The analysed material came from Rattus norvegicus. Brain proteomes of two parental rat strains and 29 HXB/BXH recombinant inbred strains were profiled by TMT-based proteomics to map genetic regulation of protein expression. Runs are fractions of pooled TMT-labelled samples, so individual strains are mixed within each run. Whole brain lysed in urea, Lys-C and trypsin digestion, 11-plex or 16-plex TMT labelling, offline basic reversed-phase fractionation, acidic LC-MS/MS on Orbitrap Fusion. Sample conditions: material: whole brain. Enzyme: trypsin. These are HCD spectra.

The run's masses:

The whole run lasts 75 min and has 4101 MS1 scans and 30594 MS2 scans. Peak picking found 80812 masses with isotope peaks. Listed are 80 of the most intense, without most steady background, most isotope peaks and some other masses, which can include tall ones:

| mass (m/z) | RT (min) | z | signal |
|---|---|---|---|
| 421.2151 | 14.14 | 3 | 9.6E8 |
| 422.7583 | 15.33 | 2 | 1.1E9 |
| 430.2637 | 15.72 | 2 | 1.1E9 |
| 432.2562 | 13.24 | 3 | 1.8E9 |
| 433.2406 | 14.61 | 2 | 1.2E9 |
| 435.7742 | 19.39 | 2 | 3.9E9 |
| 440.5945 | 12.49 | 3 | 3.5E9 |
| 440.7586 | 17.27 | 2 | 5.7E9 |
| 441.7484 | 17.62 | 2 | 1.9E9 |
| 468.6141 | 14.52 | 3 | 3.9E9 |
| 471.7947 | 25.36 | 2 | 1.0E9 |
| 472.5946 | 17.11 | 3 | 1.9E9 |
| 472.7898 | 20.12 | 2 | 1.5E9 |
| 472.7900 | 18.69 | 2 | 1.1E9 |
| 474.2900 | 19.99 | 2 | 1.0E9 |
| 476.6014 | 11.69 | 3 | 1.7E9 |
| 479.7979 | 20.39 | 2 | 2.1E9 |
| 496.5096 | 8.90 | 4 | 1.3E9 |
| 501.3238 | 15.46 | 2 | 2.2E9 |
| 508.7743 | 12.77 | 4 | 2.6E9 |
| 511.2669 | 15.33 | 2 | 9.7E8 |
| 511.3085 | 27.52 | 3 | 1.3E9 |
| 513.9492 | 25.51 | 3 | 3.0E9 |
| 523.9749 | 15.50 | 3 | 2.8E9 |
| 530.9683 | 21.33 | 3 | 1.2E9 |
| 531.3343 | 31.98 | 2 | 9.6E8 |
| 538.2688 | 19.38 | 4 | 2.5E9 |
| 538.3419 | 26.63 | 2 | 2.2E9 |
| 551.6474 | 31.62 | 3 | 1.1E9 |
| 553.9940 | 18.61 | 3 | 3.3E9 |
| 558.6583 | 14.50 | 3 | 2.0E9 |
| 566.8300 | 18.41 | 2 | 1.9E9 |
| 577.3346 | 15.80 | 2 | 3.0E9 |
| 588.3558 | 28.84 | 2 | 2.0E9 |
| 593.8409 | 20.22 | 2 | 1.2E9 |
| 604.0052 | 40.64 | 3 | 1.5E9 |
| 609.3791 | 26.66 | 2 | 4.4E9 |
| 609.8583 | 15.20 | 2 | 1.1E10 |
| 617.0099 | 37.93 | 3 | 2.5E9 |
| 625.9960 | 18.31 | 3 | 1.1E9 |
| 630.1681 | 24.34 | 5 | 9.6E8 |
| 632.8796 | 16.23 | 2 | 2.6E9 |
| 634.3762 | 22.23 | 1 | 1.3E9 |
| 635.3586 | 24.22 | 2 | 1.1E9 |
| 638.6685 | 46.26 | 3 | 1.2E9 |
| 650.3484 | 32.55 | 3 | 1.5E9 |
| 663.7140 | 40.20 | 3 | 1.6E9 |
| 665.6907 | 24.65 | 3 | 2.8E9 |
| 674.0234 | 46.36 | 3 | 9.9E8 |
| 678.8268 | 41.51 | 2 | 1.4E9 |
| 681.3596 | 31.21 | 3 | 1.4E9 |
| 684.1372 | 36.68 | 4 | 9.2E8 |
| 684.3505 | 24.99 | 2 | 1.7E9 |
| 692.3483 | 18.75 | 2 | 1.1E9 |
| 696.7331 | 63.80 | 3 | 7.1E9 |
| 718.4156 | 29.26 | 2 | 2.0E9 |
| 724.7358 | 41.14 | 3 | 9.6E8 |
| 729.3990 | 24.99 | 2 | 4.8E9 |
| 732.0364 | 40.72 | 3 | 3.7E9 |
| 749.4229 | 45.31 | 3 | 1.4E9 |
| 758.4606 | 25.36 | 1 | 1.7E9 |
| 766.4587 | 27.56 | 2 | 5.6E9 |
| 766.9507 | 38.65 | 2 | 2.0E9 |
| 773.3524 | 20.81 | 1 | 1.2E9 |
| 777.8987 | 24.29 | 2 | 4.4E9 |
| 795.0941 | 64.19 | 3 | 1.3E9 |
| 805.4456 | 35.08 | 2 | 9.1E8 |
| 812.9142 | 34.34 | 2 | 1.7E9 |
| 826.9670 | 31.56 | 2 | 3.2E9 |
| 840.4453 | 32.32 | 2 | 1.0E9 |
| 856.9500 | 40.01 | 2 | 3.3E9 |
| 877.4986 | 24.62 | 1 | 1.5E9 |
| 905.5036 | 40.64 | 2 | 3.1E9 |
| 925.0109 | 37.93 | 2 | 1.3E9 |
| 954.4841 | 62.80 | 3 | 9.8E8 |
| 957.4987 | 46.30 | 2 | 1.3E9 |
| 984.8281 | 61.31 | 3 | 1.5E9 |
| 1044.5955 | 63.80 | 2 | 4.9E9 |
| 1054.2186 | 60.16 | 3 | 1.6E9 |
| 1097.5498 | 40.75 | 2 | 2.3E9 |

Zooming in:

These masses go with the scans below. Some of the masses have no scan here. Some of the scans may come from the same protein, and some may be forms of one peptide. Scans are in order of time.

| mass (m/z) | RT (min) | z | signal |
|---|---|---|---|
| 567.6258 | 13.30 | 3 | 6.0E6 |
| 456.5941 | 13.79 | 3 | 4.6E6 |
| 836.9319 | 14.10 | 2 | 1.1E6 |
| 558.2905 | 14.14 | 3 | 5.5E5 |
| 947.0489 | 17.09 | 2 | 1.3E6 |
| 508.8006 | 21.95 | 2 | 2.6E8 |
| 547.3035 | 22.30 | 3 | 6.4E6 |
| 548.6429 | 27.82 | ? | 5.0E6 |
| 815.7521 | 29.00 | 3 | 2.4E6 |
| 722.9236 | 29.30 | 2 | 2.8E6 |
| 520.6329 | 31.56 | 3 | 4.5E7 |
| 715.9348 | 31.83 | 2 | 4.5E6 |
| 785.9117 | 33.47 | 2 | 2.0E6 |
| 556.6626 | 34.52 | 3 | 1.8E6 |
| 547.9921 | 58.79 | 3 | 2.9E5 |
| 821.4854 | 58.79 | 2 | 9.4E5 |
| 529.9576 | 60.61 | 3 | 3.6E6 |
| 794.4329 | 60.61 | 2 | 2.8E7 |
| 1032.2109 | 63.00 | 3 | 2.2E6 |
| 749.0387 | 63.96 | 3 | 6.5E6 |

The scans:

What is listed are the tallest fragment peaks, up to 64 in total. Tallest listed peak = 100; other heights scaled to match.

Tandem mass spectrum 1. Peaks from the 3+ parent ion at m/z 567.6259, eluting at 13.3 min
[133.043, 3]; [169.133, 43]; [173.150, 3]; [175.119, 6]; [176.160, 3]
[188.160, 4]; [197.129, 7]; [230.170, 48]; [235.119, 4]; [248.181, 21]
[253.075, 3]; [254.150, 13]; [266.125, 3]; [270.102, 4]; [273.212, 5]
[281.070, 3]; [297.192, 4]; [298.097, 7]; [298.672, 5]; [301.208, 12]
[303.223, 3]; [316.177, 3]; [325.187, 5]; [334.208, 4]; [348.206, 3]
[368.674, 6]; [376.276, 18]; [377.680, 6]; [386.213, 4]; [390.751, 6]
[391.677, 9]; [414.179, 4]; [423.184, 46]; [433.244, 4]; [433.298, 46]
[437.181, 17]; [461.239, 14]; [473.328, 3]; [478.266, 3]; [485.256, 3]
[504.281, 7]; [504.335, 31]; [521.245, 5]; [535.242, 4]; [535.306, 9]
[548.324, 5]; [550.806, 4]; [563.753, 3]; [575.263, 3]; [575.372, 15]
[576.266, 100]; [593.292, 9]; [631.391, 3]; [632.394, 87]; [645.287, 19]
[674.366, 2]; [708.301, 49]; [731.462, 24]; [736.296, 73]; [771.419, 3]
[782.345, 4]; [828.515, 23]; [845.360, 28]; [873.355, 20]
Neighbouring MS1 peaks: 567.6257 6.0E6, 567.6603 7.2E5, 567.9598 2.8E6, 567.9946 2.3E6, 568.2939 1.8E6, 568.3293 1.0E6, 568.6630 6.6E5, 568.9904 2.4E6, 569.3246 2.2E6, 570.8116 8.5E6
Peak assignments: 376.28 is y1 +K(+229.16) | 433.30 is y2 +G | 504.34 is y3 +A | 575.37 is y4 +A | 632.39 is y5 +G | 731.46 is y6 +V | 828.52 is y7 +P | 301.21 is b1 +(+229.16)-A | 461.24 is b2 +C(+57.02) | 576.27 is b3 +D | 736.30 is b4 +C(+57.02) | 873.36 is b5 +H | 437.18 is b5^2 | 535.24 is b7^2 +PV | 563.75 is b8^2 +G | 273.21 is a1 | 433.24 is a2 | 708.30 is a4 | 845.36 is a5 | 169.13 is PV-CO internal | 197.13 is PV internal | 235.12 is HP internal | 254.15 is PVG internal | 270.10 is C(+57.02)H-CO internal | 298.10 is C(+57.02)H internal | 325.19 is PVGA internal | 133.04 is imm C(cam) | 230.17 is whole tag
Best match: (+229.16)-AC(+57.02)DC(+57.02)HPVGAAGK(+229.16)
Probability: 99%
Also possible: none

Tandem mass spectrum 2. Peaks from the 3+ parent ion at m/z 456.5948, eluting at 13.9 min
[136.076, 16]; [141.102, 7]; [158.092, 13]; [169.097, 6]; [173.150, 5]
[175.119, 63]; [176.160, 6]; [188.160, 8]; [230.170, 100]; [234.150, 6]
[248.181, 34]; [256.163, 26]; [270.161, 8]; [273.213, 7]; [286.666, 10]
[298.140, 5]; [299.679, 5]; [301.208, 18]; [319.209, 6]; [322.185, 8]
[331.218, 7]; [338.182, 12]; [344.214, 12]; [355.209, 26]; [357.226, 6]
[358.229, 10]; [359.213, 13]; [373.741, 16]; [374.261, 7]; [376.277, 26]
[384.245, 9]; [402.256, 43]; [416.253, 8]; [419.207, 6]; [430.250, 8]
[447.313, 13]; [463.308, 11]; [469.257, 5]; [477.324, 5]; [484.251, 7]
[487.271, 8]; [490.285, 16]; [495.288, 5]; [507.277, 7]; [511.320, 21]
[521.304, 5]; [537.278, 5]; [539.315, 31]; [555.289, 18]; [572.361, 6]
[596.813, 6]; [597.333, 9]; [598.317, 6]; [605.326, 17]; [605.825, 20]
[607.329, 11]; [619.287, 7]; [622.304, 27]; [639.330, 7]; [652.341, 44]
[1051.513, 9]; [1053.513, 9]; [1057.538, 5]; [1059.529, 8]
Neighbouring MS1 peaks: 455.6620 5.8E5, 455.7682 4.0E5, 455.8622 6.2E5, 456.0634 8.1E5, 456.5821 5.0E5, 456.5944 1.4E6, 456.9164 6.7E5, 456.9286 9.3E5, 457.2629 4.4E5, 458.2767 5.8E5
Peak assignments: 175.12 is y1 +R | 373.74 is y4^2 +K(+229.16)VD | 344.21 is b1 +(+229.16)-N | 507.28 is b2 +Y | 622.30 is b3 +D | 490.29 is b4^2 +K(+229.16) | 597.33 is b6^2 +VD | 158.09 is y1-NH3 | 136.08 is imm Y | 230.17 is whole tag
Best match: (+229.16)-NYDK(+229.16)VDR
Probability: 95%
Also possible: none

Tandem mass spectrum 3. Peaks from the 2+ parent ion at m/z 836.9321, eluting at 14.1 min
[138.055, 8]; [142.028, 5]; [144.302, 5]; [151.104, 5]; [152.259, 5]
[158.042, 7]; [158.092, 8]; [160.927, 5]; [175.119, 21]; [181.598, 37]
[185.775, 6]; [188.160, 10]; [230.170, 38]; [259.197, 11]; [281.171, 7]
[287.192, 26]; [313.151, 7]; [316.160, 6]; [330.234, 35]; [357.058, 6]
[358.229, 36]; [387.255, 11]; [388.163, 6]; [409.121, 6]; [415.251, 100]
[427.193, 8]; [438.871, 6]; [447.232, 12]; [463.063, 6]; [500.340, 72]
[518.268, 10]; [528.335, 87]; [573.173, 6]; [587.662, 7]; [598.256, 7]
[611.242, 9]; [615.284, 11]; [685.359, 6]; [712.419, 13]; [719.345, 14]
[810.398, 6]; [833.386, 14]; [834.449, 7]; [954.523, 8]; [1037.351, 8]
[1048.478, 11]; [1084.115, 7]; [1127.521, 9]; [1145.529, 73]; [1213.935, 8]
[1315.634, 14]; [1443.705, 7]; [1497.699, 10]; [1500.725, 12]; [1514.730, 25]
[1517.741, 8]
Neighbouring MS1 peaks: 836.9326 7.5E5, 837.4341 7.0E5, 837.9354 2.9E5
Peak assignments: 175.12 is y1 +R | 447.23 is y5 | 518.27 is y6 +A | 719.35 is y8 +SN | 833.39 is y9 +N | 1048.48 is y11 +SQ | 1145.53 is y12 +P | 1315.63 is y14 +GL | 287.19 is b1 +(+229.16)-G | 358.23 is b2 +A | 415.25 is b3 +G | 528.34 is b4 +L | 712.42 is b6 +PS | 954.52 is b8 +QN | 158.09 is y1-NH3 | 316.16 is y3-NH3 | 615.28 is y7-NH3 | 1127.52 is y12-H2O | 259.20 is a1 | 330.23 is a2 | 387.26 is a3 | 500.34 is a4 | 313.15 is PSQ internal | 427.19 is PSQN internal | 230.17 is whole tag
Best match: (+229.16)-GAGLPSQNSNAGGTGR
Probability: 99%
Also possible: none

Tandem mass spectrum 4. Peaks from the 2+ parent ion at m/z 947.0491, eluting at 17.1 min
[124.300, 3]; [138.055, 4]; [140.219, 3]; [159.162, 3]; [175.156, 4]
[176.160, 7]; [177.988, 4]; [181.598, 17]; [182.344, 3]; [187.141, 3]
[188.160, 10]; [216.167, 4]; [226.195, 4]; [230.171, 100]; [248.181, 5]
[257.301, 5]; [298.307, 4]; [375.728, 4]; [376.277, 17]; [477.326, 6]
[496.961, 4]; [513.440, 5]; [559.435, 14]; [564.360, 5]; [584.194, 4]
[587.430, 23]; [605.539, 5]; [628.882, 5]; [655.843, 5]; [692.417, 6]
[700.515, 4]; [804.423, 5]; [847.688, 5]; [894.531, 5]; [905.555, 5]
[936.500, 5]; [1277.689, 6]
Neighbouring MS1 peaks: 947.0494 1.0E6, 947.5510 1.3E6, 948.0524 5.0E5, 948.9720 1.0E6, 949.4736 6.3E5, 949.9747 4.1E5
Peak assignments: 376.28 is y1 +K(+229.16) | 477.33 is y2 +T | 564.36 is y3 +S | 692.42 is y5 +GA | 587.43 is b1 +(+229.16)-K(+229.16) | 700.52 is b2 +L | 559.44 is a1 | 230.17 is whole tag
Best match: (+229.16)-K(+229.16)LEENEGASTK(+229.16)
Probability: 99%
Also possible: none

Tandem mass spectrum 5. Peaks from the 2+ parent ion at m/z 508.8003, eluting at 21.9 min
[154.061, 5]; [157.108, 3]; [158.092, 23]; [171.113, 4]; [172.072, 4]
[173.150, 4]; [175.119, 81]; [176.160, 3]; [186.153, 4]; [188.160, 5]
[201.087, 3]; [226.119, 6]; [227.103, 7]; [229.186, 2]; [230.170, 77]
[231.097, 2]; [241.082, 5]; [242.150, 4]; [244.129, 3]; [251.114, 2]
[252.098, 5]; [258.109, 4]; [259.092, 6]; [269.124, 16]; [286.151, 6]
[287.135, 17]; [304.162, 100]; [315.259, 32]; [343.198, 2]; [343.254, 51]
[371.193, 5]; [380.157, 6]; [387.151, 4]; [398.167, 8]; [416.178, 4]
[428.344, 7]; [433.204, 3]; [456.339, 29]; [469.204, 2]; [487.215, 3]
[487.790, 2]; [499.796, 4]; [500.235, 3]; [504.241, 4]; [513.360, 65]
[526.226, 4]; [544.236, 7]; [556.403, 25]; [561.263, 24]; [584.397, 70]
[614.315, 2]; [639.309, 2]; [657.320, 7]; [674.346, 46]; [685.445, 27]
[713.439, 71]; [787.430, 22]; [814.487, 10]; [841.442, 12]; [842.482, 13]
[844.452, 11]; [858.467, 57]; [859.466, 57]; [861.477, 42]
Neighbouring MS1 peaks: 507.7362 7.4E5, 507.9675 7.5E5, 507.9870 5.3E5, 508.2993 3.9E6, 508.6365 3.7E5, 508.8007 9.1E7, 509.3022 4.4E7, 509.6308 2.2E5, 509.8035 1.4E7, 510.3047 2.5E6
Peak assignments: 175.12 is y1 +R | 304.16 is y2 +E | 433.20 is y3 +E | 504.24 is y4 +A | 561.26 is y5 +G | 674.35 is y6 +L | 343.25 is b1 +(+229.16)-L | 456.34 is b2 +L | 513.36 is b3 +G | 584.40 is b4 +A | 713.44 is b5 +E | 842.48 is b6 +E | 157.11 is y1-H2O | 158.09 is y1-NH3 | 286.15 is y2-H2O | 287.14 is y2-NH3 | 416.18 is y3-NH3 | 487.22 is y4-NH3 | 544.24 is y5-NH3 | 657.32 is y6-NH3 | 315.26 is a1 | 428.34 is a2 | 556.40 is a4 | 685.45 is a5 | 814.49 is a6 | 499.80 is p-H2O^2 | 171.11 is LG internal | 201.09 is AE internal | 231.10 is EE-CO internal | 241.08 is EE-H2O internal | 242.15 is LGA internal | 258.11 is GAE internal | 259.09 is EE internal | 371.19 is LGAE internal | 387.15 is GAEE internal | 230.17 is whole tag
Best match: (+229.16)-LLGAEER
Probability: 99%
Also possible: none

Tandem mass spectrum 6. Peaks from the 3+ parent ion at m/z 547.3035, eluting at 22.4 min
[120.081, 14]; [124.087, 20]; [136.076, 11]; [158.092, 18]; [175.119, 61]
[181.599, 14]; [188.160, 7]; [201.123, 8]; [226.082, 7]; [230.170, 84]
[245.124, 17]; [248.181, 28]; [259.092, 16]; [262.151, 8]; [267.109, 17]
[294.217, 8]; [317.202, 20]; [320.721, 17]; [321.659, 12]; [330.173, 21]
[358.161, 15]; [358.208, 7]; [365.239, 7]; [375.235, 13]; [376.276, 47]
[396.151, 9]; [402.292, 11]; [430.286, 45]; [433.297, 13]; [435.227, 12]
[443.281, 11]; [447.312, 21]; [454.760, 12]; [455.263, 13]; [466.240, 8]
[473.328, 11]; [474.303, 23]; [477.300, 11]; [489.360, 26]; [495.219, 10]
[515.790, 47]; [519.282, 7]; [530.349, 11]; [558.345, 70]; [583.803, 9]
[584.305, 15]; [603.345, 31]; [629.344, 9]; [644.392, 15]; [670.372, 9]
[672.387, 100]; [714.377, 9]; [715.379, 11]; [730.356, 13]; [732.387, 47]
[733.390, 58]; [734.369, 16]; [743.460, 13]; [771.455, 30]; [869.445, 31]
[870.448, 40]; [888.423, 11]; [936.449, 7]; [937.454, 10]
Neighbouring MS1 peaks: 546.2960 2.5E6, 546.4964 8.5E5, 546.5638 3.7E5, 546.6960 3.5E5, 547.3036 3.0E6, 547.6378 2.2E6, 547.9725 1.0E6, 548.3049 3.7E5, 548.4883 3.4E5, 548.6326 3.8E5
Peak assignments: 175.12 is y1 +R | 262.15 is y2 +S | 375.24 is y3 +I | 474.30 is y4 +V | 603.35 is y5 +E | 732.39 is y6 +E | 869.45 is y7 +H | 435.23 is y7^2 | 317.20 is b1 +(+229.16)-S | 430.29 is b2 +L | 558.35 is b3 +Q | 672.39 is b4 +N | 771.46 is b5 +V | 454.76 is b6^2 +H | 519.28 is b7^2 +E | 583.80 is b8^2 +E | 733.39 is b11^2 +VIS | 158.09 is y1-NH3 | 245.12 is y2-NH3 | 358.21 is y3-NH3 | 714.38 is y6-H2O | 402.29 is a2 | 530.35 is a3 | 644.39 is a4 | 743.46 is a5 | 201.12 is IS internal | 259.09 is EE internal | 267.11 is HE internal | 358.16 is EEV internal | 396.15 is HEE internal | 455.26 is LQNV internal | 495.22 is VHEE internal | 230.17 is whole tag
Best match: (+229.16)-SLQNVHEEVISR
Probability: 99%
Also possible: none

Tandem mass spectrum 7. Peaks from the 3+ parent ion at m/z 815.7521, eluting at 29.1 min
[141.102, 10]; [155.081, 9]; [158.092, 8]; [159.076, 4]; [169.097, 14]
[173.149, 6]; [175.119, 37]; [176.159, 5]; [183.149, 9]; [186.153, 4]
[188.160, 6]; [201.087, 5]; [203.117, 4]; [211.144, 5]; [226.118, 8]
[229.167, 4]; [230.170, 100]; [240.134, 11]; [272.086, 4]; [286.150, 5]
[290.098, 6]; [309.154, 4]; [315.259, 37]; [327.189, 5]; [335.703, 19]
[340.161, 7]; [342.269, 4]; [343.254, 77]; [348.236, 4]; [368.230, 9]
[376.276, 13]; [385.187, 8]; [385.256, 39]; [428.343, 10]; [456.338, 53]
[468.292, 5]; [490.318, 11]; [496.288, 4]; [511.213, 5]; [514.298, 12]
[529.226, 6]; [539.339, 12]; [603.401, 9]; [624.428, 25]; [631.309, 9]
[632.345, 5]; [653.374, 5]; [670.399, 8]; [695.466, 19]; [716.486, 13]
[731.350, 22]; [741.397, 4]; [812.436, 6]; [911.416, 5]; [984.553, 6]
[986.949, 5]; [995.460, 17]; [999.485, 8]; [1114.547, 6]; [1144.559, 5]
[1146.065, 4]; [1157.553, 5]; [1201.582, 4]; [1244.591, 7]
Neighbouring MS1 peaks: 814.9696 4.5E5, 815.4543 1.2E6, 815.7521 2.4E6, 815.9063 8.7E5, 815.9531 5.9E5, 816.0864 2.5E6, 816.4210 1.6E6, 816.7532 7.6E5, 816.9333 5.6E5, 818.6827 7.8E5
Peak assignments: 175.12 is y1 +R | 385.26 is y3 +PL | 514.30 is y4 +E | 670.40 is y5 +R | 335.70 is y5^2 | 631.31 is y12^2 | 731.35 is y14^2 +AE | 911.42 is y18^2 | 995.46 is y20^2 +PA | 343.25 is b1 +(+229.16)-L | 456.34 is b2 +L | 624.43 is b4 +PA | 695.47 is b5 +A | 984.55 is b8 +SSD | 158.09 is y1-NH3 | 368.23 is y3-NH3 | 496.29 is y4-H2O | 653.37 is y5-NH3 | 327.19 is y5-NH3^2 | 999.49 is y9-NH3 | 1157.55 is y11-NH3 | 1244.59 is y12-NH3 | 986.95 is y20-NH3^2 | 315.26 is a1 | 428.34 is a2 | 141.10 is PA-CO internal | 159.08 is AS internal | 169.10 is PA internal | 183.15 is LP-CO internal | 201.09 is AE internal | 211.14 is LP internal | 240.13 is PAA internal | 272.09 is SSD-H2O internal | 286.15 is RE internal | 290.10 is SSD internal | 529.23 is PAASSD internal | 230.17 is whole tag
Best match: (+229.16)-LLPAASSDAESGTGSSDREPLR
Probability: 90%
Also possible: none

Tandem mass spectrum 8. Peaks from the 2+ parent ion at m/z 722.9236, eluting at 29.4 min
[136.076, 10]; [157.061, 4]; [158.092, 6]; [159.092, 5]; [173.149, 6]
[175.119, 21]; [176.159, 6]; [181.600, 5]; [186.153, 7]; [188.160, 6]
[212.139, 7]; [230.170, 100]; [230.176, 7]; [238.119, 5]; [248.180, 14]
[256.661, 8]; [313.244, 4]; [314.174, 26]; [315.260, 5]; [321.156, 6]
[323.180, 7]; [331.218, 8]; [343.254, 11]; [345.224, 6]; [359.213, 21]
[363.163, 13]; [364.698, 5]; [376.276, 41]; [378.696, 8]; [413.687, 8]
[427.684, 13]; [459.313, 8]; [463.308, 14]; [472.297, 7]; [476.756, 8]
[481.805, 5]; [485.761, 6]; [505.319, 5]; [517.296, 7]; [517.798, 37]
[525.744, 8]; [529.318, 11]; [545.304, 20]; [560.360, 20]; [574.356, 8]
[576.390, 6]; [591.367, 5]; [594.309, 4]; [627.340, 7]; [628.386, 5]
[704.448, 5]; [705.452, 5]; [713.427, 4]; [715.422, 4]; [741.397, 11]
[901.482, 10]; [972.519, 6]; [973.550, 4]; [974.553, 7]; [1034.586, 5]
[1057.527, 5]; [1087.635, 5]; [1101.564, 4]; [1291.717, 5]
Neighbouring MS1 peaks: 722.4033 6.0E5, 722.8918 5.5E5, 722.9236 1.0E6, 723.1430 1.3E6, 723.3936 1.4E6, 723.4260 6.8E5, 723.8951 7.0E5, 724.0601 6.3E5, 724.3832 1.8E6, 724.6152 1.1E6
Peak assignments: 376.28 is y1 +K(+229.16) | 463.31 is y2 +S | 591.37 is y3 +Q | 704.45 is y4 +L | 973.55 is y7 +GPD | 359.21 is b1 +(+229.16)-E | 472.30 is b2 +L | 529.32 is b3 +G | 741.40 is b5 +PD | 331.22 is a1 | 230.17 is whole tag
Best match: (+229.16)-ELGPDLQSK(+229.16)
Probability: 99%
Also possible: none

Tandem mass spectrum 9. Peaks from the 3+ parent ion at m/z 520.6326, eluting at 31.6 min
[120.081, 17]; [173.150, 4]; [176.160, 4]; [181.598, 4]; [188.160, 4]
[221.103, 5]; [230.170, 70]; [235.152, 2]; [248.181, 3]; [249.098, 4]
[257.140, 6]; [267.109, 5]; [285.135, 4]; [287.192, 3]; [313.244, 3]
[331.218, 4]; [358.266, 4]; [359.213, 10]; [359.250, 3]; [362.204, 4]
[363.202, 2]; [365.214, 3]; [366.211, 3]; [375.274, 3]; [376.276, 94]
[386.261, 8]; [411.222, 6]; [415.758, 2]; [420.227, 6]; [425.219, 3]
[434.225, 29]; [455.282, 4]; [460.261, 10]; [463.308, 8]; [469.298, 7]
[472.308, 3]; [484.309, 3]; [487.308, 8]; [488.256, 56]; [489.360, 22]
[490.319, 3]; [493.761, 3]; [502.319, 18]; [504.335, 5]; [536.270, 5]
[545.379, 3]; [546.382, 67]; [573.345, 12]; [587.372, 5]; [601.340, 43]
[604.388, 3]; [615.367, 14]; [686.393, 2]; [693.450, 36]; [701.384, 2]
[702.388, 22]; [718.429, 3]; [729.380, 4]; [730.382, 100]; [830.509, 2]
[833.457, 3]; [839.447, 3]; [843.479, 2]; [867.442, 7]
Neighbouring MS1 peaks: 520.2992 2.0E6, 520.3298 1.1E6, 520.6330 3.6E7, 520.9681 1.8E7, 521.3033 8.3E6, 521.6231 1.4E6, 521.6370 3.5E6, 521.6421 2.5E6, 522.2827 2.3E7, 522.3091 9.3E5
Peak assignments: 376.28 is y1 +K(+229.16) | 489.36 is y2 +I | 546.38 is y3 +G | 693.45 is y4 +F | 830.51 is y5 +H | 415.76 is y5^2 | 359.21 is b1 +(+229.16)-E | 488.26 is b2 +E | 601.34 is b3 +I | 730.38 is b4 +E | 867.44 is b5 +H | 434.23 is b5^2 | 536.27 is b7^2 +FG | 358.27 is y1-H2O | 359.25 is y1-NH3 | 425.22 is b5-H2O^2 | 331.22 is a1 | 460.26 is a2 | 573.35 is a3 | 702.39 is a4 | 839.45 is a5 | 249.10 is EH-H2O internal | 257.14 is HF-CO internal | 267.11 is EH internal | 285.14 is HF internal | 120.08 is imm F | 230.17 is whole tag
Best match: (+229.16)-EEIEHFGIK(+229.16)
Probability: 99%
Also possible: none

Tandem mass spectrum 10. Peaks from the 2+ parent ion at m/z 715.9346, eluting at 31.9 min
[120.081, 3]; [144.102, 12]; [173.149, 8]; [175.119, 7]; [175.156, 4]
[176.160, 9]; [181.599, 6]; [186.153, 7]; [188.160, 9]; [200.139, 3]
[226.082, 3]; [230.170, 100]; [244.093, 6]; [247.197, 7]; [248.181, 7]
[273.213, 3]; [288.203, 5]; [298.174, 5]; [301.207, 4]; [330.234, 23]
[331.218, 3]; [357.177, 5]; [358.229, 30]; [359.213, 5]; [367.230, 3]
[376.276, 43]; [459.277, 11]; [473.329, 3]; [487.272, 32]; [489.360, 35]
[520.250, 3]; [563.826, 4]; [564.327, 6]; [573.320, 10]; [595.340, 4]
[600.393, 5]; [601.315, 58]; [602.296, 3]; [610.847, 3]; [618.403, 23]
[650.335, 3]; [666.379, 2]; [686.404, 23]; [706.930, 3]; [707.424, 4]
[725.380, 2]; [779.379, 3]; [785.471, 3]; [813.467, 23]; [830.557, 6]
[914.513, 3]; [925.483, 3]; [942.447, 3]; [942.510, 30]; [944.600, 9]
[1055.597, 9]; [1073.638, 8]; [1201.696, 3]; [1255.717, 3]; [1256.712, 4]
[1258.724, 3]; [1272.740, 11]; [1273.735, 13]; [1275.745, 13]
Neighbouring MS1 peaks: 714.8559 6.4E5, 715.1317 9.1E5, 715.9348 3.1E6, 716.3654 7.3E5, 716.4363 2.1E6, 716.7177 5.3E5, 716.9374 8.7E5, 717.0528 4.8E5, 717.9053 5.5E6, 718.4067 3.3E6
Peak assignments: 376.28 is y1 +K(+229.16) | 489.36 is y2 +L | 618.40 is y3 +E | 830.56 is y5 +IV | 944.60 is y6 +N | 1073.64 is y7 +E | 358.23 is b1 +(+229.16)-Q | 487.27 is b2 +E | 601.32 is b3 +N | 813.47 is b5 +IV | 942.51 is b6 +E | 1055.60 is b7 +L | 600.39 is y3-H2O | 925.48 is b6-NH3 | 330.23 is a1 | 459.28 is a2 | 573.32 is a3 | 785.47 is a5 | 914.51 is a6 | 706.93 is p-H2O^2 | 707.42 is p-NH3^2 | 226.08 is EN-H2O internal | 244.09 is EN internal | 357.18 is ENI internal | 230.17 is whole tag
Best match: (+229.16)-QENIVELK(+229.16)
Probability: 99%
Also possible: none

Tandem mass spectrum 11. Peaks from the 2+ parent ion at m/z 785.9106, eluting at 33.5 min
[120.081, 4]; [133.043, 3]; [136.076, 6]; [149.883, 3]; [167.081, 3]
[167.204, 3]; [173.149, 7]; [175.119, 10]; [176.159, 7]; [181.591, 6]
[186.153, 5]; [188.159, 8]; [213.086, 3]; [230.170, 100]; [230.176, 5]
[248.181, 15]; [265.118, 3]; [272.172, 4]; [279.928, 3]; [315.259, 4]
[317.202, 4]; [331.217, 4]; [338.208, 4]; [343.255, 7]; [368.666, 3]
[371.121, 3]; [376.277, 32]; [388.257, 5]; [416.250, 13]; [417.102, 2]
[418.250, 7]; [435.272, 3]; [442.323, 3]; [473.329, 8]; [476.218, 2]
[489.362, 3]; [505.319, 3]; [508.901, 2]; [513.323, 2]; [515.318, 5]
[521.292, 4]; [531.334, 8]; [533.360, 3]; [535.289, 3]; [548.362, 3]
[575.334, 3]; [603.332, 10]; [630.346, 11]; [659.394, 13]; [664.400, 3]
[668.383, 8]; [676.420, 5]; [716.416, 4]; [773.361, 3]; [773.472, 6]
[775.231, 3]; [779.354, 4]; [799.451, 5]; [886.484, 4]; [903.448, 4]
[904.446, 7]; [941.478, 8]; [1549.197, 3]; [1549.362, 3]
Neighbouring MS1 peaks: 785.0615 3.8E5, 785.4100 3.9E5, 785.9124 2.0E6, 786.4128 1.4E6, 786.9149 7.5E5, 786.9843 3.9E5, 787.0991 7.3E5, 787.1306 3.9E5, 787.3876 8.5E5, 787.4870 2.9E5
Peak assignments: 376.28 is y1 +K(+229.16) | 505.32 is y2 +E | 668.38 is y3 +Y | 941.48 is y6 +GTD | 416.25 is b1 +(+229.16)-W | 515.32 is b2 +V | 630.35 is b3 +D | 903.45 is b6 +GTD | 388.26 is a1 | 136.08 is imm Y | 230.17 is whole tag
Best match: (+229.16)-WVDGTDYEK(+229.16)
Probability: 99%
Also possible: none

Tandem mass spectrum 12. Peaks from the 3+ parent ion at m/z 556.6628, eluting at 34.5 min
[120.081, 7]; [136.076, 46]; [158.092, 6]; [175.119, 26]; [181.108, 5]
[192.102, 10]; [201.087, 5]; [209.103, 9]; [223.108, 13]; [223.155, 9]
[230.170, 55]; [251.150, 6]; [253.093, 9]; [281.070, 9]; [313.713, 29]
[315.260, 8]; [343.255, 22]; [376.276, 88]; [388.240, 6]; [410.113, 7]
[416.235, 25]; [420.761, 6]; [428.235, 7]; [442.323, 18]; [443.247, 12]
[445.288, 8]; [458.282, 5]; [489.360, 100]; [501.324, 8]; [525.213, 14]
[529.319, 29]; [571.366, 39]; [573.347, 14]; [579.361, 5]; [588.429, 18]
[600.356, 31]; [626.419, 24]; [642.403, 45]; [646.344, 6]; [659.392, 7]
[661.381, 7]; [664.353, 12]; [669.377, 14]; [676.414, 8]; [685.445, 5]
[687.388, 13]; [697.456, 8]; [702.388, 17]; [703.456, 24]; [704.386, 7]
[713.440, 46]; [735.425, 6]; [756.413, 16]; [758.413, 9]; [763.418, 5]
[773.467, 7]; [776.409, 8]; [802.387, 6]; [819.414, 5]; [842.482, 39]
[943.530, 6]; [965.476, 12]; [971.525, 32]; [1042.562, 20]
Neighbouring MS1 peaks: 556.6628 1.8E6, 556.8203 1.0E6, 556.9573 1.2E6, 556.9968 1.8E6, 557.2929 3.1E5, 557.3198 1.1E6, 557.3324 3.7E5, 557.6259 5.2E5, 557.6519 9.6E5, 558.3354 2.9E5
Peak assignments: 376.28 is y1 +K(+229.16) | 489.36 is y2 +L | 626.42 is y3 +H | 313.71 is y3^2 | 697.46 is y4 +A | 343.26 is b1 +(+229.16)-L | 442.32 is b2 +V | 571.37 is b3 +E | 642.40 is b4 +A | 713.44 is b5 +A | 842.48 is b6 +E | 971.53 is b7 +E | 1042.56 is b8 +A | 315.26 is a1 | 685.45 is a5 | 943.53 is a7 | 181.11 is AH-CO internal | 201.09 is EA internal | 209.10 is AH internal | 223.16 is HL-CO internal | 251.15 is HL internal | 230.17 is whole tag
Best match: (+229.16)-LVEAAEEAHLK(+229.16)
Probability: 99%
Also possible: none

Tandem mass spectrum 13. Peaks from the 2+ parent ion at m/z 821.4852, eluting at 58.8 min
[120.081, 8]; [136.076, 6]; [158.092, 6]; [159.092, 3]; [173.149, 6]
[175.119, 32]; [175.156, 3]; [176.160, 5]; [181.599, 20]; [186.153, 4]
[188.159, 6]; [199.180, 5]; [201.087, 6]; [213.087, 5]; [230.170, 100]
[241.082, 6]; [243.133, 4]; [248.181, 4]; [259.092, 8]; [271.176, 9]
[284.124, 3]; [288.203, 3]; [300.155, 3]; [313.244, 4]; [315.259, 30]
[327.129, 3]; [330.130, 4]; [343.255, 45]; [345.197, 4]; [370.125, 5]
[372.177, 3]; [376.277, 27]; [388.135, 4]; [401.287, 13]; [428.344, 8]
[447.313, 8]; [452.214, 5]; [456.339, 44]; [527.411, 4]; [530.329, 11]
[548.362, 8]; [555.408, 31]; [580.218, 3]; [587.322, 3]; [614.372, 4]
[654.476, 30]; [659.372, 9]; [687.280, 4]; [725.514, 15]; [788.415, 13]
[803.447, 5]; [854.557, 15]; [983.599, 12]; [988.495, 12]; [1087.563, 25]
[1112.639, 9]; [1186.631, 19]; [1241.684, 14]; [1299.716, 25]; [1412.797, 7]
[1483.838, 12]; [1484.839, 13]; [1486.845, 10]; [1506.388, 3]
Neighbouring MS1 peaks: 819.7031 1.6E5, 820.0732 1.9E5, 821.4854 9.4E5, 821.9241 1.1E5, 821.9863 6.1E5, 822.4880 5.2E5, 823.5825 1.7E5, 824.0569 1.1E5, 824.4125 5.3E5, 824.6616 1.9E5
Peak assignments: 175.12 is y1 +R | 288.20 is y2 +L | 401.29 is y3 +L | 530.33 is y4 +E | 659.37 is y5 +E | 788.42 is y6 +E | 988.50 is y8 +AE | 1087.56 is y9 +V | 1186.63 is y10 +V | 1299.72 is y11 +L | 343.26 is b1 +(+229.16)-L | 456.34 is b2 +L | 555.41 is b3 +V | 654.48 is b4 +V | 725.51 is b5 +A | 854.56 is b6 +E | 983.60 is b7 +E | 1112.64 is b8 +E | 1241.68 is b9 +E | 158.09 is y1-NH3 | 271.18 is y2-NH3 | 315.26 is a1 | 428.34 is a2 | 527.41 is a3 | 201.09 is AE internal | 241.08 is EE-H2O internal | 243.13 is EL internal | 259.09 is EE internal | 300.16 is VAE internal | 330.13 is AEE internal | 370.13 is EEE-H2O internal | 372.18 is EEL internal | 388.14 is EEE internal | 230.17 is whole tag
Best match: (+229.16)-LLVVAEEEELLR
Probability: 99%
Also possible: none

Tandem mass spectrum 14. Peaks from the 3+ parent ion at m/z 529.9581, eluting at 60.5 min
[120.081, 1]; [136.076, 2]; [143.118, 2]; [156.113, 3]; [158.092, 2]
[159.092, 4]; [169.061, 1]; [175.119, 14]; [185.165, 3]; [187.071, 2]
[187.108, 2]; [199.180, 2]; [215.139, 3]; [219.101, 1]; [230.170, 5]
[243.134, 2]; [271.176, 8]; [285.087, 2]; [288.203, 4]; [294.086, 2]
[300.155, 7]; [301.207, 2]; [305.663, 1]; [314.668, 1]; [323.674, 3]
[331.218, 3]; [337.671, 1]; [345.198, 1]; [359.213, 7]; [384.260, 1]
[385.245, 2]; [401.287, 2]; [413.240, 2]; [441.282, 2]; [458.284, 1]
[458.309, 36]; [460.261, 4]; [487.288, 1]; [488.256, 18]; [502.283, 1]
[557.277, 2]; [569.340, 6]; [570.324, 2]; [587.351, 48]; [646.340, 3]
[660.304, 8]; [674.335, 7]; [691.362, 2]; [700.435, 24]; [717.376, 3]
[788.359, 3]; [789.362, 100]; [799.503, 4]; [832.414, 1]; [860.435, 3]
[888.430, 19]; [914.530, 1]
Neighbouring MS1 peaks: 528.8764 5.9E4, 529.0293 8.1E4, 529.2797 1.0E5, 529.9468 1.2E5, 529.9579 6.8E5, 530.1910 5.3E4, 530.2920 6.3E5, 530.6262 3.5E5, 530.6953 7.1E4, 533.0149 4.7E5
Peak assignments: 175.12 is y1 +R | 288.20 is y2 +I | 401.29 is y3 +L | 458.31 is y4 +G | 587.35 is y5 +E | 700.44 is y6 +I | 799.50 is y7 +V | 914.53 is y8 +D | 359.21 is b1 +(+229.16)-E | 488.26 is b2 +E | 674.34 is b3 +W | 789.36 is b4 +D | 888.43 is b5 +V | 158.09 is y1-NH3 | 271.18 is y2-NH3 | 384.26 is y3-NH3 | 441.28 is y4-NH3 | 569.34 is y5-H2O | 570.32 is y5-NH3 | 331.22 is a1 | 460.26 is a2 | 646.34 is a3 | 860.44 is a5 | 169.06 is EG-H2O internal | 187.07 is EG internal | 215.14 is IE-CO internal | 243.13 is IE internal | 300.16 is IEG internal | 413.24 is IEGL internal | 159.09 is imm W | 230.17 is whole tag
Best match: (+229.16)-EEWDVIEGLIR
Probability: 99%
Also possible: none

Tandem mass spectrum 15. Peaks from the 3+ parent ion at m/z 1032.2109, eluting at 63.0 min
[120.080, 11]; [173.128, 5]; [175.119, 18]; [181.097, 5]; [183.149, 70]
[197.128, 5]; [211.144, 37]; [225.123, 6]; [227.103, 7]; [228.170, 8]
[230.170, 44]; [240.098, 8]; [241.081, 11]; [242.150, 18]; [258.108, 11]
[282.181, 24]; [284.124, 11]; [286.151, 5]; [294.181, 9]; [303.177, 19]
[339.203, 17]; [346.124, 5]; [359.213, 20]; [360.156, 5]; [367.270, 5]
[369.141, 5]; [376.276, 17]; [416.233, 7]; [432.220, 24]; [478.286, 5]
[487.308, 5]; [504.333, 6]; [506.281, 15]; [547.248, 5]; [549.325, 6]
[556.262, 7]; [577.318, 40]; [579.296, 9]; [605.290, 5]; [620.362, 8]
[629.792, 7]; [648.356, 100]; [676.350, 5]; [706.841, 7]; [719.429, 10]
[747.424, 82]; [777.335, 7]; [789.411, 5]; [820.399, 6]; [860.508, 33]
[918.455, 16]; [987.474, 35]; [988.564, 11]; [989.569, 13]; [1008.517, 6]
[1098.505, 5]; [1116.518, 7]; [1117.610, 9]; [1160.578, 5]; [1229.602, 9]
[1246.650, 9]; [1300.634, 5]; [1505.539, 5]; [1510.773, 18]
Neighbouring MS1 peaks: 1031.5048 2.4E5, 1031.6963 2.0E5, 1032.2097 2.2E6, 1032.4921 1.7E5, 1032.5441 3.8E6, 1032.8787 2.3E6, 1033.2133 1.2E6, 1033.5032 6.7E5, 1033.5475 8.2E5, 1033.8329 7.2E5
Peak assignments: 175.12 is y1 +R | 303.18 is y2 +Q | 432.22 is y3 +E | 547.25 is y4 +D | 777.34 is y6 +TE | 987.47 is y8 +PL | 1116.52 is y9 +E | 1229.60 is y10 +L | 1300.63 is y11 +A | 1510.77 is y13 +PL | 359.21 is b1 +(+229.16)-E | 506.28 is b2 +F | 577.32 is b3 +A | 648.36 is b4 +A | 747.42 is b5 +V | 860.51 is b6 +L | 988.56 is b7 +Q | 1117.61 is b8 +E | 1246.65 is b9 +E | 286.15 is y2-NH3 | 1098.51 is y9-H2O | 478.29 is a2 | 549.33 is a3 | 620.36 is a4 | 719.43 is a5 | 183.15 is PL-CO internal | 211.14 is PL internal | 227.10 is EP internal | 240.10 is QE-H2O internal | 242.15 is LQ internal | 258.11 is QE internal | 282.18 is PLA internal | 339.20 is PLQ internal | 346.12 is TED internal | 556.26 is PLTED internal | 120.08 is imm F | 230.17 is whole tag | 989.57 is b7+i
Best match: (+229.16)-EFAAVLQEEPLQPLALEPLTEDEQR
Probability: 99%
Also possible: none

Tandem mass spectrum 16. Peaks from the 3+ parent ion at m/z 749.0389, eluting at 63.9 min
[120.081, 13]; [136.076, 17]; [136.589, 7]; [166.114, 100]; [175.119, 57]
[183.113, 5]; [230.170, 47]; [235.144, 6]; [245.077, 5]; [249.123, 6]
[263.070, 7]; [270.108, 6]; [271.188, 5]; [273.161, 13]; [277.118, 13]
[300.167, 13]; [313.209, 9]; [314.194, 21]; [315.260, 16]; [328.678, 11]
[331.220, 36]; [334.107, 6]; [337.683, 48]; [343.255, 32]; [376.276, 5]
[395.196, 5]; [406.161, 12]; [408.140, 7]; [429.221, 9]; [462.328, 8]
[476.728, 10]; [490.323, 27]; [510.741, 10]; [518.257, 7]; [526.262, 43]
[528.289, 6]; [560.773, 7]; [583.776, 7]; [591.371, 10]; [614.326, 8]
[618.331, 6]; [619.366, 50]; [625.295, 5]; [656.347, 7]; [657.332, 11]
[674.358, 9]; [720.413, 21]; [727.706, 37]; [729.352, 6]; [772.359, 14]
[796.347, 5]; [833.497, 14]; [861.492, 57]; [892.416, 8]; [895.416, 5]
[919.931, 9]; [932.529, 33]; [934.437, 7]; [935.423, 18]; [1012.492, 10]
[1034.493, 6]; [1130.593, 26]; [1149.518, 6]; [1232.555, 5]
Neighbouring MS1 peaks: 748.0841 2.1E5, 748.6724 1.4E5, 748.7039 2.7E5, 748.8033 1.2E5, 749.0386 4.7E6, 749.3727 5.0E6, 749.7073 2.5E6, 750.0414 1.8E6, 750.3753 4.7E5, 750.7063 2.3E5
Peak assignments: 175.12 is y1 +R | 331.22 is y2 +R | 166.11 is y2^2 | 273.16 is y4^2 +VD | 674.36 is y5 +E | 337.68 is y5^2 | 395.20 is y6^2 +D | 476.73 is y7^2 +Y | 526.26 is y8^2 +V | 583.78 is y9^2 +D | 343.26 is b1 +(+229.16)-L | 490.32 is b2 +F | 619.37 is b3 +E | 861.49 is b5 +EL | 932.53 is b6 +A | 313.21 is y2-H2O | 314.19 is y2-NH3 | 429.22 is y3-NH3 | 528.29 is y4-NH3 | 656.35 is y5-H2O | 657.33 is y5-NH3 | 328.68 is y5-H2O^2 | 772.36 is y6-NH3 | 934.44 is y7-H2O | 935.42 is y7-NH3 | 1034.49 is y8-NH3 | 1149.52 is y9-NH3 | 1130.59 is b8-CH4SO | 315.26 is a1 | 462.33 is a2 | 591.37 is a3 | 833.50 is a5 | 727.71 is p-CH4SO^3 | 245.08 is DE internal | 249.12 is FE-CO internal | 263.07 is M(+15.99)D internal | 277.12 is FE internal | 334.11 is AM(+15.99)D internal | 406.16 is FEE internal | 408.14 is YDE internal | 120.08 is imm F | 136.08 is imm Y | 230.17 is whole tag
Best match: (+229.16)-LFEELAM(+15.99)DVYDEVDRR
Probability: 99%
Also possible: none

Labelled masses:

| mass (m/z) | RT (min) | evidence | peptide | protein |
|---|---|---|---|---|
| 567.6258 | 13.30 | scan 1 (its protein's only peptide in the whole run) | (+229.16)-AC(+57.02)DC(+57.02)HPVGAAGK(+229.16) | Ntn1 (rests on one peptide) |
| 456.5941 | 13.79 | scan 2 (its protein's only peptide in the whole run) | (+229.16)-NYDK(+229.16)VDR | Pqbp1 (rests on one peptide) |
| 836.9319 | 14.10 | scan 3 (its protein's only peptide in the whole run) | (+229.16)-GAGLPSQNSNAGGTGR | Gpatch8 (rests on one peptide) |
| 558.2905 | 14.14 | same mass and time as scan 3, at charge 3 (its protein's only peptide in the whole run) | (+229.16)-GAGLPSQNSNAGGTGR | Gpatch8 (rests on one peptide) |
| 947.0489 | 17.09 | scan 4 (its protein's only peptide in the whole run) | (+229.16)-K(+229.16)LEENEGASTK(+229.16) | Uba2 (rests on one peptide) |
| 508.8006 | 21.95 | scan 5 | (+229.16)-LLGAEER | Septin4 (or a close relative) |
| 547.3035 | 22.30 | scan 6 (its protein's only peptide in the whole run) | (+229.16)-SLQNVHEEVISR | As3mt (rests on one peptide) |
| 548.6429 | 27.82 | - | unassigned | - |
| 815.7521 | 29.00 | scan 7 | (+229.16)-LLPAASSDAESGTGSSDREPLR | Mtcl1 |
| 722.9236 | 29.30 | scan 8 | (+229.16)-ELGPDLQSK(+229.16) | Mtcl1 |
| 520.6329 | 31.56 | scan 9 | (+229.16)-EEIEHFGIK(+229.16) | Septin4 |
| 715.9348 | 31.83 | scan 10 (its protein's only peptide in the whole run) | (+229.16)-QENIVELK(+229.16) | Cdkl5 (rests on one peptide) |
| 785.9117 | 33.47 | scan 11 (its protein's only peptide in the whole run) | (+229.16)-WVDGTDYEK(+229.16) | Clec10a (rests on one peptide) |
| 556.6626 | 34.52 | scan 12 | (+229.16)-LVEAAEEAHLK(+229.16) | Cacna2d3 |
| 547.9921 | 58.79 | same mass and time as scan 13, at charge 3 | (+229.16)-LLVVAEEEELLR | Mtcl1 |
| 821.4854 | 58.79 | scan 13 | (+229.16)-LLVVAEEEELLR | Mtcl1 |
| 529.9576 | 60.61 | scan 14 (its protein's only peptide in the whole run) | (+229.16)-EEWDVIEGLIR | Decr1 (rests on one peptide) |
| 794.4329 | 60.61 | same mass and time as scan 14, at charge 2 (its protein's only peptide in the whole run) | (+229.16)-EEWDVIEGLIR | Decr1 (rests on one peptide) |
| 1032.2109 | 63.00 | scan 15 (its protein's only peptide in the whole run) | (+229.16)-EFAAVLQEEPLQPLALEPLTEDEQR | Gigyf1 (rests on one peptide) |
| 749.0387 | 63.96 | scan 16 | (+229.16)-LFEELAM(+15.99)DVYDEVDRR | Git1 (or a close relative) |

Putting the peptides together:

- Scans 5 and 9: 2 peptides of Septin-4 (Septin4, A0A096MJN4). These scans cover residues 156-162 and 289-297 of its 459 residues. 1 of the peptides could also come from a close relative.
- Scans 7, 8 and 13: 3 peptides of Microtubule crosslinking factor 1 (Mtcl1, A0A8I6AVZ7). These scans cover residues 218-239, 319-330 and 919-927 of its 1983 residues.